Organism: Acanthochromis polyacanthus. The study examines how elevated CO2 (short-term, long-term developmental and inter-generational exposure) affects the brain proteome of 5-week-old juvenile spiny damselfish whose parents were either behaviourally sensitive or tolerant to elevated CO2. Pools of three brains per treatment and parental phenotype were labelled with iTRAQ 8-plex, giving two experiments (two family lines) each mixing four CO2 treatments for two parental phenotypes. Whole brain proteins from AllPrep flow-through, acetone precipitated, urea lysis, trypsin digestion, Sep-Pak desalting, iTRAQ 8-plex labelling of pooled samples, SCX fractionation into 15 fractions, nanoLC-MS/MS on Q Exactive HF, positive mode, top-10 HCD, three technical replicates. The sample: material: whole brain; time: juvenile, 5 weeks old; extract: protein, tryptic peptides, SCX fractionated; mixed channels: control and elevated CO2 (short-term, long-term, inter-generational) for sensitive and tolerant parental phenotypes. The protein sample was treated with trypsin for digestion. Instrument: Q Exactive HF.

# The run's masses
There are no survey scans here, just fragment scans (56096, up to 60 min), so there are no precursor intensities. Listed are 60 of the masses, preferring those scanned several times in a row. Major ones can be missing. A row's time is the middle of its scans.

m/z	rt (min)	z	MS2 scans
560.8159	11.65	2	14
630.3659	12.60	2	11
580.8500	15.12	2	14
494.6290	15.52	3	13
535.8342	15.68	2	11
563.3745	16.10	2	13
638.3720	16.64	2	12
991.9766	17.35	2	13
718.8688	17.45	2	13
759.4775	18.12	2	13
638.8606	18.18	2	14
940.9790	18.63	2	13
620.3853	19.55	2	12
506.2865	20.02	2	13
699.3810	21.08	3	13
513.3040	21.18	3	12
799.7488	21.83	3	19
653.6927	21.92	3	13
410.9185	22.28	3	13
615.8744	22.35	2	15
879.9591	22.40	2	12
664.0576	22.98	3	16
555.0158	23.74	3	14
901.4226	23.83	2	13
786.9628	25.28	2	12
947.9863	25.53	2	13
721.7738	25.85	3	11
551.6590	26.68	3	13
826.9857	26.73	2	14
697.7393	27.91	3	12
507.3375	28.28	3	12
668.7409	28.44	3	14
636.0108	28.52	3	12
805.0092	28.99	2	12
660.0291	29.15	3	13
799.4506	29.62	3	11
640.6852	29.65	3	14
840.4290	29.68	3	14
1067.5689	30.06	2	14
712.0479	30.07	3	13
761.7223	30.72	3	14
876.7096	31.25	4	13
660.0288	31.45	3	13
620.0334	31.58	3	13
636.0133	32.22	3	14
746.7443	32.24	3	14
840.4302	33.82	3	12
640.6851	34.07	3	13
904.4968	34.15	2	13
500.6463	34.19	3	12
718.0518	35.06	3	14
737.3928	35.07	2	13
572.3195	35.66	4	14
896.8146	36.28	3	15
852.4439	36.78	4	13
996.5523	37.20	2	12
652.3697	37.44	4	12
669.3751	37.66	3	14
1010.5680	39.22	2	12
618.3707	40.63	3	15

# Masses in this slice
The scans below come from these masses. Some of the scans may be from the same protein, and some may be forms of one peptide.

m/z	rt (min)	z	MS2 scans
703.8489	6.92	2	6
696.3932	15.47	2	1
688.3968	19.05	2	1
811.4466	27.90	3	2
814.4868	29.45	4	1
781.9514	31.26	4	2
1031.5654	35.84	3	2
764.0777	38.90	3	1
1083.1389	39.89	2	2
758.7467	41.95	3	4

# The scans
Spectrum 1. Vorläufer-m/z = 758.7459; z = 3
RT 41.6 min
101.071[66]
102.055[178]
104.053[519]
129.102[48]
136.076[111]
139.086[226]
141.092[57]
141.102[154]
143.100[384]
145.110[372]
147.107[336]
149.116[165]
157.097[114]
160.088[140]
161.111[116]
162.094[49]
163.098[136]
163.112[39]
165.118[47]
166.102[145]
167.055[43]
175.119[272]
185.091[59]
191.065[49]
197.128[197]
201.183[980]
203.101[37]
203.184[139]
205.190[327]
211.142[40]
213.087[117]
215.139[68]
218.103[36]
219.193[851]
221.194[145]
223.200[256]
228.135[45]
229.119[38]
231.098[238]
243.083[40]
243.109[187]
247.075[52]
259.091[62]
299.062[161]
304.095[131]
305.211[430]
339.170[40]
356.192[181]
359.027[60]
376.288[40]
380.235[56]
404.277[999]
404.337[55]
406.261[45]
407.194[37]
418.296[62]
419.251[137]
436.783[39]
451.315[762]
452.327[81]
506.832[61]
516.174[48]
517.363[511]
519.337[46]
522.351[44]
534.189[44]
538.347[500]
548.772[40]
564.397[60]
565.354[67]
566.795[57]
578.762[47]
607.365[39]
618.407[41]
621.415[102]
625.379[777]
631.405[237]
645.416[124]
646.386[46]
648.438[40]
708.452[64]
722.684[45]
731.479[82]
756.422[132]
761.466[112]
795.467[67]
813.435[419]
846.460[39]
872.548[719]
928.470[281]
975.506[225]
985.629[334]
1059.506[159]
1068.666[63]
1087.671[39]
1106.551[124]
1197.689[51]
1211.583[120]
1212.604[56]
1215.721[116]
Annotation: 451.315 = y1, 538.347 = y2, 625.379 = y3, 756.422 = y4, 813.435 = y5, 928.470 = y6, 1059.506 = y7, 404.277 = b1, 517.363 = b2, 631.405 = b3, 872.548 = b5, 985.629 = b6, 1215.721 = b8, 607.365 = y3-H2O, 1068.666 = b7-H2O, 376.288 = a1, 304.095 = MDG internal, 356.192 = INQ internal, 101.071 = Q immonium, 102.055 = E immonium, 104.053 = M immonium, 305.211 = intact tag
Candidate: (+304.21)-VINQILTEMDGMSSK(+304.21) - 0.99
Protein: Transitional endoplasmic reticulum ATPase (A0A3Q1EVW8)

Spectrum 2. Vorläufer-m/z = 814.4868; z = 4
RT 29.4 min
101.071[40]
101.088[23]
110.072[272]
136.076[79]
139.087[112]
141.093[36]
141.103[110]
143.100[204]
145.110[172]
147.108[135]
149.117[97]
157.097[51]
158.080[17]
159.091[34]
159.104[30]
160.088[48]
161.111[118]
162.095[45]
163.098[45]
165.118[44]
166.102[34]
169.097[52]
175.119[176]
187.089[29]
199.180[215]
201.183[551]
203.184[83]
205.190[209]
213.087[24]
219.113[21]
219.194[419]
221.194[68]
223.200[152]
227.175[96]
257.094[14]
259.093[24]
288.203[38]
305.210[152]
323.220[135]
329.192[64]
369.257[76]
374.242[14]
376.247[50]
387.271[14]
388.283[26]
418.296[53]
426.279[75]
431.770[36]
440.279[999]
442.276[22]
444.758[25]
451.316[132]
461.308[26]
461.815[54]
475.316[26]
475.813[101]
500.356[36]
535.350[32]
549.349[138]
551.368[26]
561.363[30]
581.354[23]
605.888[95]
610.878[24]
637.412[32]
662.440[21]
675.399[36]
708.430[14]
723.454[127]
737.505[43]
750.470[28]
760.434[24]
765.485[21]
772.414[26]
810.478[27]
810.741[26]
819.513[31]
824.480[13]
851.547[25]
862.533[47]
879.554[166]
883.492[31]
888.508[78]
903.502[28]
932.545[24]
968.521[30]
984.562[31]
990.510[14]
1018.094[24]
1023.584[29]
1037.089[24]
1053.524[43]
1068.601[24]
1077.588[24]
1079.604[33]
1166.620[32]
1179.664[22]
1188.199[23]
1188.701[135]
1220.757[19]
Annotation: 175.119 = y1, 329.192 = y3, 879.554 = y8, 440.279 = y8++, 1220.757 = y11, 610.878 = y11++, 737.505 = b1, 369.257 = b1++, 851.547 = b2, 426.279 = b2++, 475.813 = b3++, 549.349 = b4++, 605.888 = b5++, 662.440 = b6++, 1018.094 = b13++, 1188.701 = b16++, 581.354 = y5-NH3, 765.485 = y7-NH3, 862.533 = y8-NH3, 431.770 = y8-NH3++, 374.242 = FII internal, 551.368 = PAILR internal, 305.210 = intact tag
Candidate: (+304.21)-K(+304.21)NVFIIGATNRPDIIDPAILRPGR - 0.90
Protein: Transitional endoplasmic reticulum ATPase (A0A3Q1EVW8)

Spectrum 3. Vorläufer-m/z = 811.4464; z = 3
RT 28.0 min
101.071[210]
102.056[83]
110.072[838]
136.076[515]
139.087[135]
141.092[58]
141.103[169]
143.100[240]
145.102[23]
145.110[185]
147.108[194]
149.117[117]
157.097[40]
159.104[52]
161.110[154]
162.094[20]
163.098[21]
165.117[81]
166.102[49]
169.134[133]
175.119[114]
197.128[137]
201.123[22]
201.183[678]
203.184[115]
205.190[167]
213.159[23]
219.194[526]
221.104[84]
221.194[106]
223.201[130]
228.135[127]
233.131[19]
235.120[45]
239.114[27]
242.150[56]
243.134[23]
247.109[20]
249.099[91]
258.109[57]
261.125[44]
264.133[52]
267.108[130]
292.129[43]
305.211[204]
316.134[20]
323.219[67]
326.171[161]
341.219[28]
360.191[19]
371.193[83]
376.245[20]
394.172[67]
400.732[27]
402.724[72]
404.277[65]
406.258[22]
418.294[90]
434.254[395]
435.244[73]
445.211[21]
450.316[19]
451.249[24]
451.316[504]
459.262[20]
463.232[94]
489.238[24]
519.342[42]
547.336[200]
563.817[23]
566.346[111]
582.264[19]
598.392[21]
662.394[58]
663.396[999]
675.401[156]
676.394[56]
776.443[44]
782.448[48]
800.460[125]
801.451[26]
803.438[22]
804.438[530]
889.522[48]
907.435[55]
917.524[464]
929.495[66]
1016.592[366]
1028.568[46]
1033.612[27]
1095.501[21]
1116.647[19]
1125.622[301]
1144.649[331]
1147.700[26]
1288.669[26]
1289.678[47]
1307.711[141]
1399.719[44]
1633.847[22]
Annotation: 451.316 = y1, 566.346 = y2, 663.396 = y3, 800.460 = y4, 400.732 = y4++, 929.495 = y5, 1028.568 = y6, 1125.622 = y7, 1288.669 = y8, 434.254 = b1, 547.336 = b2, 675.401 = b3, 804.438 = b4, 917.524 = b5, 1016.592 = b6, 1144.649 = b7, 1307.711 = b8, 782.448 = y4-H2O, 1399.719 = y9-NH3, 406.258 = a1, 519.342 = a2, 776.443 = a4, 889.522 = a5, 1116.647 = a7, 169.134 = PV-CO internal, 197.128 = PV internal, 213.159 = LV internal, 228.135 = VQ internal, 235.120 = HP internal, 239.114 = EH-CO internal, 242.150 = LQ internal, 243.134 = EL internal, 249.099 = EH-H2O internal, 258.109 = QE internal, 261.125 = YP internal, 264.133 = QY-CO internal, 267.108 = EH internal, 292.129 = QY internal, 326.171 = PVE internal, 341.219 = LVQ internal, 360.191 = YPV internal, 371.193 = LQE internal, 463.232 = PVEH internal, 101.071 = Q immonium, 102.056 = E immonium, 110.072 = H immonium, 136.076 = Y immonium, 305.211 = intact tag
Candidate: (+304.21)-ELQELVQYPVEHPDK(+304.21) - 0.99
Protein: Transitional endoplasmic reticulum ATPase (A0A3Q1EVW8)

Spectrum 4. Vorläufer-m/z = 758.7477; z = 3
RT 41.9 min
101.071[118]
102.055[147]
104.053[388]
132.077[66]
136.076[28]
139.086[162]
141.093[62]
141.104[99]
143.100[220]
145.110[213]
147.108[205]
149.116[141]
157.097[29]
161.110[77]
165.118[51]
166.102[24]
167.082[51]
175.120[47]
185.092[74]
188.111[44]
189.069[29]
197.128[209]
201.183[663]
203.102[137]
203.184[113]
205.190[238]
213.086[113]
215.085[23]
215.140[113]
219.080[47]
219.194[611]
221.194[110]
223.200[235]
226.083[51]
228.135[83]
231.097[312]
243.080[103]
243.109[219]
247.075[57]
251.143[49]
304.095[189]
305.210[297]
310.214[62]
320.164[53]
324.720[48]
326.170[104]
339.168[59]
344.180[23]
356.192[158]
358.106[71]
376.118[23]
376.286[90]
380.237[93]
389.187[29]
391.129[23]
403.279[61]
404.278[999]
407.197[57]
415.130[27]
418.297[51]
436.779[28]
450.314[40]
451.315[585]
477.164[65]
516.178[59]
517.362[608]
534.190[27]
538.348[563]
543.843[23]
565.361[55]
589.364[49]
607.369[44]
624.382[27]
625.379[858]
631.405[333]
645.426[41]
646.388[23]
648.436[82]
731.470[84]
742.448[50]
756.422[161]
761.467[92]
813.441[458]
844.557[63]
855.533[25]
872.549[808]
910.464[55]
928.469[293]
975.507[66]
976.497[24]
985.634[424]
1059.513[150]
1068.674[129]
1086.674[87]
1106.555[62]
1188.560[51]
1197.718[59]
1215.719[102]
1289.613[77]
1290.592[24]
The same precursor as scan 1 and at about the same time. Shared peaks include scan 1's b8, y1, y2, y3, y4, y5, y6 and y7.
Annotation: 451.315 = y1, 538.348 = y2, 625.379 = y3, 756.422 = y4, 813.441 = y5, 928.469 = y6, 1059.513 = y7, 1188.560 = y8, 1289.613 = y9, 404.278 = b1, 517.362 = b2, 631.405 = b3, 872.549 = b5, 985.634 = b6, 1086.674 = b7, 1215.719 = b8, 607.369 = y3-H2O, 910.464 = y6-H2O, 742.448 = b4-NH3, 855.533 = b5-NH3, 1068.674 = b7-H2O, 1197.718 = b8-H2O, 376.286 = a1, 844.557 = a5, 189.069 = GM internal, 197.128 = LT-H2O internal, 203.102 = TE-CO internal, 213.086 = TE-H2O internal, 215.140 = LT internal, 219.080 = MS internal, 228.135 = IN internal, 231.097 = TE internal, 243.109 = NQ internal, 247.075 = MD internal, 304.095 = MDG internal, 326.170 = LTE-H2O internal, 344.180 = LTE internal, 356.192 = INQ internal, 358.106 = EMD-H2O internal, 376.118 = EMD internal, 391.129 = DGMS internal, 477.164 = TEMD internal, 101.071 = Q immonium, 102.055 = E immonium, 104.053 = M immonium, 305.210 = intact tag
Candidate: (+304.21)-VINQILTEMDGMSSK(+304.21) - 0.99
Protein: Transitional endoplasmic reticulum ATPase (A0A3Q1EVW8)

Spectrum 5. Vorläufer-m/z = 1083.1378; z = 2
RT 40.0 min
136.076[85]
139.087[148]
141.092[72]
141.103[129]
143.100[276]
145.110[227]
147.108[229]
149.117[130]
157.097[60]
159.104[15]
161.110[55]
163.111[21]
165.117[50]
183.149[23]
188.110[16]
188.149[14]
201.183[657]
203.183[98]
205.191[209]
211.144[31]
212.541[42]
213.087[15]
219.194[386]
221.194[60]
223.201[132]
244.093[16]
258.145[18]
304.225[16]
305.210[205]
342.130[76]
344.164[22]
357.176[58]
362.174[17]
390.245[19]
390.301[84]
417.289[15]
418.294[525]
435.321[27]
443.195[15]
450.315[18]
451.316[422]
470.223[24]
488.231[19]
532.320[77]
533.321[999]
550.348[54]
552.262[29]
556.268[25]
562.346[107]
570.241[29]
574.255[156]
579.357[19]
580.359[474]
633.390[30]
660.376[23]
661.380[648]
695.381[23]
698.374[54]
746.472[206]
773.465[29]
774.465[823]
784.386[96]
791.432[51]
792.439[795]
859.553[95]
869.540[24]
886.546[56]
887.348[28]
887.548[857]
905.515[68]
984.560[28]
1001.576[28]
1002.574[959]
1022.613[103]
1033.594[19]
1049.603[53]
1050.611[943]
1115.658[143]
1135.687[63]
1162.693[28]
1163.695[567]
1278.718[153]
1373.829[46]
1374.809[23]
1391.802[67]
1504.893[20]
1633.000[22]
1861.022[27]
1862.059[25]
Annotation: 451.316 = y1, 580.359 = y2, 695.381 = y3, 792.439 = y4, 905.515 = y5, 1002.574 = y6, 1115.658 = y7, 1278.718 = y8, 1391.802 = y9, 1504.893 = y10, 418.294 = b1, 533.321 = b2, 661.380 = b3, 774.465 = b4, 887.548 = b5, 1050.611 = b6, 1163.695 = b7, 1373.829 = b9, 562.346 = y2-H2O, 984.560 = y6-H2O, 869.540 = b5-H2O, 390.301 = a1, 633.390 = a3, 746.472 = a4, 859.553 = a5, 1022.613 = a6, 183.149 = IP-CO internal, 211.144 = IP internal, 213.087 = PD internal, 244.093 = DQ internal, 342.130 = PDE internal, 357.176 = DQL internal, 552.262 = PLPDE internal, 136.076 = Y immonium, 305.210 = intact tag
Candidate: (+304.21)-LDQLIYIPLPDEK(+304.21) - 0.99
Protein: Transitional endoplasmic reticulum ATPase (A0A3Q1EVW8)

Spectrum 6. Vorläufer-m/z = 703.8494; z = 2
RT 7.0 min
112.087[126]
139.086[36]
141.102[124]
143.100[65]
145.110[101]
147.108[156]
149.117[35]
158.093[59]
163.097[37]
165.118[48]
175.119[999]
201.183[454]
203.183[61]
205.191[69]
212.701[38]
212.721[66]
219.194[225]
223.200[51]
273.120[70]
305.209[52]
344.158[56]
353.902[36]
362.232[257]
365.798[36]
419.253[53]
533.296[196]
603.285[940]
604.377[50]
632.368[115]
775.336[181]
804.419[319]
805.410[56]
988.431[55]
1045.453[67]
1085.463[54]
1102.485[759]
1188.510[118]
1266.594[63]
Annotation: 175.119 = y1, 603.285 = y7, 775.336 = y9, 988.431 = y11, 1045.453 = y12, 362.232 = b1, 419.253 = b2, 533.296 = b3, 632.368 = b4, 804.419 = b6, 158.093 = y1-NH3, 273.120 = y2-NH3, 344.158 = y3-NH3, 112.087 = R-NH3 immonium
Candidate: (+304.21)-GGNVGDGGGAADR - 0.99
Protein: Transitional endoplasmic reticulum ATPase (A0A3Q1EVW8)

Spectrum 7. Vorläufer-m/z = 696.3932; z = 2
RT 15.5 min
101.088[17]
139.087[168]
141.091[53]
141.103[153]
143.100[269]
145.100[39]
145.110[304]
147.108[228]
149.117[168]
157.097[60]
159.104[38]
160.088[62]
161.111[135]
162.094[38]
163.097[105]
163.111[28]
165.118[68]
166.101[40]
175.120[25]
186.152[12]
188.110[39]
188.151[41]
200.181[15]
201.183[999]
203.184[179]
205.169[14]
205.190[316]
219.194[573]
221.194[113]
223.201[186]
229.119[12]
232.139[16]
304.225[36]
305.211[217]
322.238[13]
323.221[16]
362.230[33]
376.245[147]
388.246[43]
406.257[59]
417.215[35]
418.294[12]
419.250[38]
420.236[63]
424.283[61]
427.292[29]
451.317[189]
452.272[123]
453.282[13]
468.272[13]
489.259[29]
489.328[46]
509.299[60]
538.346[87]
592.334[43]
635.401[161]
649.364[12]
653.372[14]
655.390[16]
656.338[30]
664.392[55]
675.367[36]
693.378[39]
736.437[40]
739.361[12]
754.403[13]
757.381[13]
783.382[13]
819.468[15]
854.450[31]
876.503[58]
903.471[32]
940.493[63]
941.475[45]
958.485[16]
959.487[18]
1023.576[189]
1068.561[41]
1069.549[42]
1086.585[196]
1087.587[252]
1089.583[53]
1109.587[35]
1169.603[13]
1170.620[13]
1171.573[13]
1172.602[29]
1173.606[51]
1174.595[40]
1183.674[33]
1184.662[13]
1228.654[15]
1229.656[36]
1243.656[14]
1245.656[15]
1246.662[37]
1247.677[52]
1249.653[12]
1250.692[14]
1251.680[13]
Annotation: 451.317 = y1, 538.346 = y2, 635.401 = y3, 736.437 = y4, 940.493 = y6, 452.272 = b1, 509.299 = b2, 656.338 = b3, 757.381 = b4, 854.450 = b5, 941.475 = b6, 876.503 = y6-CH4SO, 592.334 = b3-CH4SO, 693.378 = b4-CH4SO, 739.361 = b4-H2O, 424.283 = a1, 664.392 = parent-CH4SO++, 305.211 = intact tag
Candidate: (+304.21)-FGM(+15.99)TPSK(+304.21) - 0.90
Protein: Transitional endoplasmic reticulum ATPase (A0A3Q1EVW8)

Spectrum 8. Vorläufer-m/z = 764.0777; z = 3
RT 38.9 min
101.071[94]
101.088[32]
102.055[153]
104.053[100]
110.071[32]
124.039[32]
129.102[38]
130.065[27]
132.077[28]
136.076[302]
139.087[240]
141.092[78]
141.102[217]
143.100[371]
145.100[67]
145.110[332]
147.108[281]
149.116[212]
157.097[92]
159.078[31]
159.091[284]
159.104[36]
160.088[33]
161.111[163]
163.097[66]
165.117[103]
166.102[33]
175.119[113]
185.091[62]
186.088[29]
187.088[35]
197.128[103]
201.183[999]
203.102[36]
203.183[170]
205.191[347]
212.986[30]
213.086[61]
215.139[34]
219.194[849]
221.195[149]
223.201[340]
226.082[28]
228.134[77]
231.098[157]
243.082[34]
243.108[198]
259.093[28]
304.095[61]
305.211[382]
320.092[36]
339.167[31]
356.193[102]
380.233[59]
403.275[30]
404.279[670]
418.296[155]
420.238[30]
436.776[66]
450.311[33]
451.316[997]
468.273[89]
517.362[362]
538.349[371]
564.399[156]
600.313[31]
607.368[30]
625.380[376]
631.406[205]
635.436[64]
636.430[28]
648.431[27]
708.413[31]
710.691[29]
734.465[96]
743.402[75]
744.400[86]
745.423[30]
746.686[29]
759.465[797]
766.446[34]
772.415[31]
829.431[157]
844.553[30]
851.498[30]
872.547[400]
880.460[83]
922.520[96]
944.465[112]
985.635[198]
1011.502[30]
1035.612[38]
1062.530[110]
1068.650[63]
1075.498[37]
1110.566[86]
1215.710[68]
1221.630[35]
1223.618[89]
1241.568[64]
Relative to scan 4, this peptide measures about 15.99 Da heavier. Shared peaks include scan 4's b2, b3, b5, b6, b8, y1, y2 and y3. Shifted by that mass: scan 4's y4 to 772.415, y5 to 829.431, y6 to 944.465, y7 to 1075.498.
Annotation: 451.316 = y1, 538.349 = y2, 625.380 = y3, 772.415 = y4, 829.431 = y5, 944.465 = y6, 1075.498 = y7, 404.279 = b1, 517.362 = b2, 631.406 = b3, 759.465 = b4, 872.547 = b5, 985.635 = b6, 1215.710 = b8, 607.368 = y3-H2O, 708.413 = y4-CH4SO, 880.460 = y6-CH4SO, 1011.502 = y7-CH4SO, 844.553 = a5, 304.095 = MDG internal, 320.092 = DGM(+15.99) internal, 356.193 = INQ internal, 101.071 = Q immonium, 102.055 = E immonium, 104.053 = M immonium, 305.211 = intact tag
Candidate: (+304.21)-VINQILTEMDGM(+15.99)SSK(+304.21) - 0.99
Protein: Transitional endoplasmic reticulum ATPase (A0A3Q1EVW8)

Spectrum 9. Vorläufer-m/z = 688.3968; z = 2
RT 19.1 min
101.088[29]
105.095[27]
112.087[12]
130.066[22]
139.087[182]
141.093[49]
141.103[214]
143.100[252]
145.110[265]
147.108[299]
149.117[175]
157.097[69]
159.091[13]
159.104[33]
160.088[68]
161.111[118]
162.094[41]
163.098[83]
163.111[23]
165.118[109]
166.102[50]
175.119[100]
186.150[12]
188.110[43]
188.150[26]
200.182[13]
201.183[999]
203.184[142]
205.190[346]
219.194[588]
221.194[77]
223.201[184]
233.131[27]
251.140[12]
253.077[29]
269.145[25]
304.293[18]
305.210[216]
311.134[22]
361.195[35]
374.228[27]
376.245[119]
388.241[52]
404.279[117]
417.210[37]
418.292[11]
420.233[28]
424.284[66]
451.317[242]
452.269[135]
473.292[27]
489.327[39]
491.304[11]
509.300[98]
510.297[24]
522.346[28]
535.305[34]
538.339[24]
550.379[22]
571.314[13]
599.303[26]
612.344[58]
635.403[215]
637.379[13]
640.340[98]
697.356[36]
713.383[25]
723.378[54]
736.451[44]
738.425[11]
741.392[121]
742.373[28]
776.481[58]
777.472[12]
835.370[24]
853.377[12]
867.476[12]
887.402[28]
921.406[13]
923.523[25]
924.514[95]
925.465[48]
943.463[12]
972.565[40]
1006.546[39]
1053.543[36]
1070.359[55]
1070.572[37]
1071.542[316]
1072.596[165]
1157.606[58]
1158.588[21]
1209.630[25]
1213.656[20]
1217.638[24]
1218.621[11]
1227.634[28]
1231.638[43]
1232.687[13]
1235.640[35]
Relative to scan 7, this peptide measures about 15.99 Da lighter. The peaks in common include scan 7's b2, y1, y3 and y4. Moved by the same mass: that scan's b3 to 640.340, b4 to 741.392, b6 to 925.465, y6 to 924.514.
Annotation: 451.317 = y1, 635.403 = y3, 736.451 = y4, 867.476 = y5, 924.514 = y6, 509.300 = b2, 640.340 = b3, 741.392 = b4, 925.465 = b6, 723.378 = b4-H2O, 424.284 = a1, 612.344 = a3, 305.210 = intact tag
Candidate: (+304.21)-FGMTPSK(+304.21) - 0.90
Protein: Transitional endoplasmic reticulum ATPase (A0A3Q1EVW8)

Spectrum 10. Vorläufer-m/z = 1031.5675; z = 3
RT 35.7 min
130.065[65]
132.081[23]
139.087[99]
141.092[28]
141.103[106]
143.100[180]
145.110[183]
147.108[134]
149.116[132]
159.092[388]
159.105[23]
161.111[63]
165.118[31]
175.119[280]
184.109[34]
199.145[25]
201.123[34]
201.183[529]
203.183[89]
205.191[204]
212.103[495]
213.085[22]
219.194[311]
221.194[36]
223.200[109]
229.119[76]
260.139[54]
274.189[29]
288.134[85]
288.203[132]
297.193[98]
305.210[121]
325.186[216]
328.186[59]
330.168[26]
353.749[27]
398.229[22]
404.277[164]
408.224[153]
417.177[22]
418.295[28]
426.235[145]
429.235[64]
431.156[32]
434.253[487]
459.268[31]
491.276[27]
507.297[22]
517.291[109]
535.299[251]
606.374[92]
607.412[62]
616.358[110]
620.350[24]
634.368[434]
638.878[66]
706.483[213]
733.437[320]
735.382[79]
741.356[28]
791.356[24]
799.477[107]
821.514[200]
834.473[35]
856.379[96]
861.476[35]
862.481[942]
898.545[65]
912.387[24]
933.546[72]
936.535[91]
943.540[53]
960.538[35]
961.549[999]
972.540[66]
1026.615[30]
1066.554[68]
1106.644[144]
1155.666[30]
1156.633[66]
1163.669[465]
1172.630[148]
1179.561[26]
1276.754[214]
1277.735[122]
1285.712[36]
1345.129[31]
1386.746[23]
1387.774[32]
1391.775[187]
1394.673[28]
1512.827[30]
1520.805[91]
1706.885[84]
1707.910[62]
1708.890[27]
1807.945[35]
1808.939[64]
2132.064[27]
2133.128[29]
Annotation: 175.119 = y1, 607.412 = y2, 706.483 = y3, 353.749 = y3++, 821.514 = y4, 936.535 = y5, 1106.644 = y7, 1163.669 = y8, 1276.754 = y9, 638.878 = y9++, 1391.775 = y10, 1520.805 = y11, 1706.885 = y12, 1807.945 = y13, 1066.554 = y16++, 434.253 = b1, 535.299 = b2, 634.368 = b3, 733.437 = b4, 862.481 = b5, 961.549 = b6, 1172.630 = b8, 1285.712 = b9, 517.291 = b2-H2O, 616.358 = b3-H2O, 943.540 = b6-H2O, 606.374 = a3, 933.546 = a6, 184.109 = PN-CO internal, 199.145 = VV internal, 201.123 = TV internal, 212.103 = PN internal, 229.119 = VE internal, 260.139 = TW-CO internal, 288.134 = TW internal, 325.186 = PNI internal, 328.186 = VVE internal, 417.177 = TWE internal, 426.235 = PNIT internal, 429.235 = TVVE internal, 431.156 = WED internal, 741.356 = PNITWE internal, 159.092 = W immonium, 305.210 = intact tag, 1808.939 = y13 iso1
Candidate: (+304.21)-ETVVEVPNITWEDIGGLDDVK(+304.21)R - 0.90
Protein: Transitional endoplasmic reticulum ATPase (A0A3Q1EVW8)
Probable second peptide in the scan: (+304.21)-VTDDARENEMDENLEQVGGIIGNLR, charge 3, m/z 1031.18; its peaks: 288.203 = y2, 459.268 = y4, 620.350 = b3, 735.382 = b4, 799.477 = y8, 898.545 = y9

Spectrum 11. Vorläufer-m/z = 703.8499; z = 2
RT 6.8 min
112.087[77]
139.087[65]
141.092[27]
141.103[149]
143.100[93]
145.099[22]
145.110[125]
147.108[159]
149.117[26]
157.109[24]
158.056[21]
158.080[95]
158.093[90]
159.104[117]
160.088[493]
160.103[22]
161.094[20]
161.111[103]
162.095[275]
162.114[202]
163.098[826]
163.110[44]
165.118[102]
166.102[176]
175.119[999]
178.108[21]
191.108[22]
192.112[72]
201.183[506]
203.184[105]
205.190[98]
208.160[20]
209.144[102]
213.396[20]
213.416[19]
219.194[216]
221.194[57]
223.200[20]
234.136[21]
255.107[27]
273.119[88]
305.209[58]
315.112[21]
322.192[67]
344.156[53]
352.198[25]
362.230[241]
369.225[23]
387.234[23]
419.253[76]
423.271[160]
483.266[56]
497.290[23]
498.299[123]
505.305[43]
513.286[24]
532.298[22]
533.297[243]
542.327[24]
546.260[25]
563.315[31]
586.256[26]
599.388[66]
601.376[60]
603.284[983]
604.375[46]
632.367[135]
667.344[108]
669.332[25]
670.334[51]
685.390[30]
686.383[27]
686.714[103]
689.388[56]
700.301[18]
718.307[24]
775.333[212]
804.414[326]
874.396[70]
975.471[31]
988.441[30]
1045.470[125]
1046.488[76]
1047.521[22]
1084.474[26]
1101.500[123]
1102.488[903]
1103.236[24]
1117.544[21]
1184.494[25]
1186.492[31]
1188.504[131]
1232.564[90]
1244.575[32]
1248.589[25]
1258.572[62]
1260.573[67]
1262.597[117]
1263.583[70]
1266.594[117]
The same precursor as scan 6 and at about the same time. The peaks in common include that scan's b3, b4, b6, y1, y7, y9, y11 and y12.
Annotation: 175.119 = y1, 546.260 = y6, 603.284 = y7, 718.307 = y8, 775.333 = y9, 874.396 = y10, 988.441 = y11, 1045.470 = y12, 362.230 = b1, 419.253 = b2, 533.297 = b3, 632.367 = b4, 689.388 = b5, 804.414 = b6, 975.471 = b9, 1117.544 = b11, 1232.564 = b12, 157.109 = y1-H2O, 158.093 = y1-NH3, 273.119 = y2-NH3, 344.156 = y3-NH3, 586.256 = y7-NH3, 700.301 = y8-H2O, 505.305 = a3, 604.375 = a4, 112.087 = R-NH3 immonium, 305.209 = intact tag
Candidate: (+304.21)-GGNVGDGGGAADR - 0.99
Protein: Transitional endoplasmic reticulum ATPase (A0A3Q1EVW8)

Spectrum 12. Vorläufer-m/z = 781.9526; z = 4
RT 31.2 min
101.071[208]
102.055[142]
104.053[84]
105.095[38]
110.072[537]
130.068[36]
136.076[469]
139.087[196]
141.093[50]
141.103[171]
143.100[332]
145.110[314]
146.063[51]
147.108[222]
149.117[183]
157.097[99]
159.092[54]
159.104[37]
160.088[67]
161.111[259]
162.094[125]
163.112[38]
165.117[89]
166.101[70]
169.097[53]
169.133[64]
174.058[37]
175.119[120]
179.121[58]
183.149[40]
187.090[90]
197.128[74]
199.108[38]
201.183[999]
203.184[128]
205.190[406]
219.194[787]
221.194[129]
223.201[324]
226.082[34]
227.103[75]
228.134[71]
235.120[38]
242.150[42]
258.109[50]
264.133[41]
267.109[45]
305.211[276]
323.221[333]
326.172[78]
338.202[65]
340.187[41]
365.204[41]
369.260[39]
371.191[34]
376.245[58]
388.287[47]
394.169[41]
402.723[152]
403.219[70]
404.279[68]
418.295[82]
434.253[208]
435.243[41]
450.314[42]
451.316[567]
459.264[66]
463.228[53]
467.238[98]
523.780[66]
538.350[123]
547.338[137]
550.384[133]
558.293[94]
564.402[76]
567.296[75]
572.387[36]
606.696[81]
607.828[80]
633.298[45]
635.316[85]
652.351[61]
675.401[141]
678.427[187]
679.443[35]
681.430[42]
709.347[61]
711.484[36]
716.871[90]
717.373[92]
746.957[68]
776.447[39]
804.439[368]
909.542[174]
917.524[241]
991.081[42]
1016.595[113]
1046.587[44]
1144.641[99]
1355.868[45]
Relative to scan 3, this peptide measures about 692.46 Da heavier. Shared peaks include that scan's b1, b2, b3, b4, b5, b6, b7 and y1. Moved by the same mass, divided by the ion's charge: that scan's y3 to 1355.868 (y6 here), y4++ to 746.957 (y7++ here).
Annotation: 451.316 = y1, 564.402 = y2, 572.387 = y4++, 1355.868 = y6, 678.427 = y6++, 746.957 = y7++, 909.542 = y10++, 606.696 = y10+++, 991.081 = y11++, 434.253 = b1, 547.338 = b2, 675.401 = b3, 804.439 = b4, 917.524 = b5, 1016.595 = b6, 1144.641 = b7, 1046.587 = y12-NH3++, 776.447 = a4, 326.172 = PVE internal, 371.191 = LQE internal, 463.228 = PVEH internal, 101.071 = Q immonium, 102.055 = E immonium, 110.072 = H immonium, 136.076 = Y immonium, 305.211 = intact tag
Candidate: (+304.21)-ELQELVQYPVEHPDK(+304.21)FLK(+304.21) - 0.99
Protein: Transitional endoplasmic reticulum ATPase (A0A3Q1EVW8)

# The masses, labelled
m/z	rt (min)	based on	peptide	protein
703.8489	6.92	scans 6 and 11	(+304.21)-GGNVGDGGGAADR	Transitional endoplasmic reticulum ATPase (A0A3Q1EVW8)
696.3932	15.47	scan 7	(+304.21)-FGM(+15.99)TPSK(+304.21)	Transitional endoplasmic reticulum ATPase (A0A3Q1EVW8)
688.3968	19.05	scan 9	(+304.21)-FGMTPSK(+304.21)	Transitional endoplasmic reticulum ATPase (A0A3Q1EVW8)
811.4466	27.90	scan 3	(+304.21)-ELQELVQYPVEHPDK(+304.21)	Transitional endoplasmic reticulum ATPase (A0A3Q1EVW8)
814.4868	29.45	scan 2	(+304.21)-K(+304.21)NVFIIGATNRPDIIDPAILRPGR	Transitional endoplasmic reticulum ATPase (A0A3Q1EVW8)
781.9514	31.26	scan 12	(+304.21)-ELQELVQYPVEHPDK(+304.21)FLK(+304.21)	Transitional endoplasmic reticulum ATPase (A0A3Q1EVW8)
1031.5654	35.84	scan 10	(+304.21)-ETVVEVPNITWEDIGGLDDVK(+304.21)R	Transitional endoplasmic reticulum ATPase (A0A3Q1EVW8)
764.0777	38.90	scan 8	(+304.21)-VINQILTEMDGM(+15.99)SSK(+304.21)	Transitional endoplasmic reticulum ATPase (A0A3Q1EVW8)
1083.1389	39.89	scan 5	(+304.21)-LDQLIYIPLPDEK(+304.21)	Transitional endoplasmic reticulum ATPase (A0A3Q1EVW8)
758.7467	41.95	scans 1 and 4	(+304.21)-VINQILTEMDGMSSK(+304.21)	Transitional endoplasmic reticulum ATPase (A0A3Q1EVW8)

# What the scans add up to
- Scans 1, 2, 3, 4, 5, 6, 7, 8, 9, 10, 11 and 12: 8 peptides of Transitional endoplasmic reticulum ATPase (A0A3Q1EVW8). These scans cover residues 466-512 and 587-651 of its 806 residues.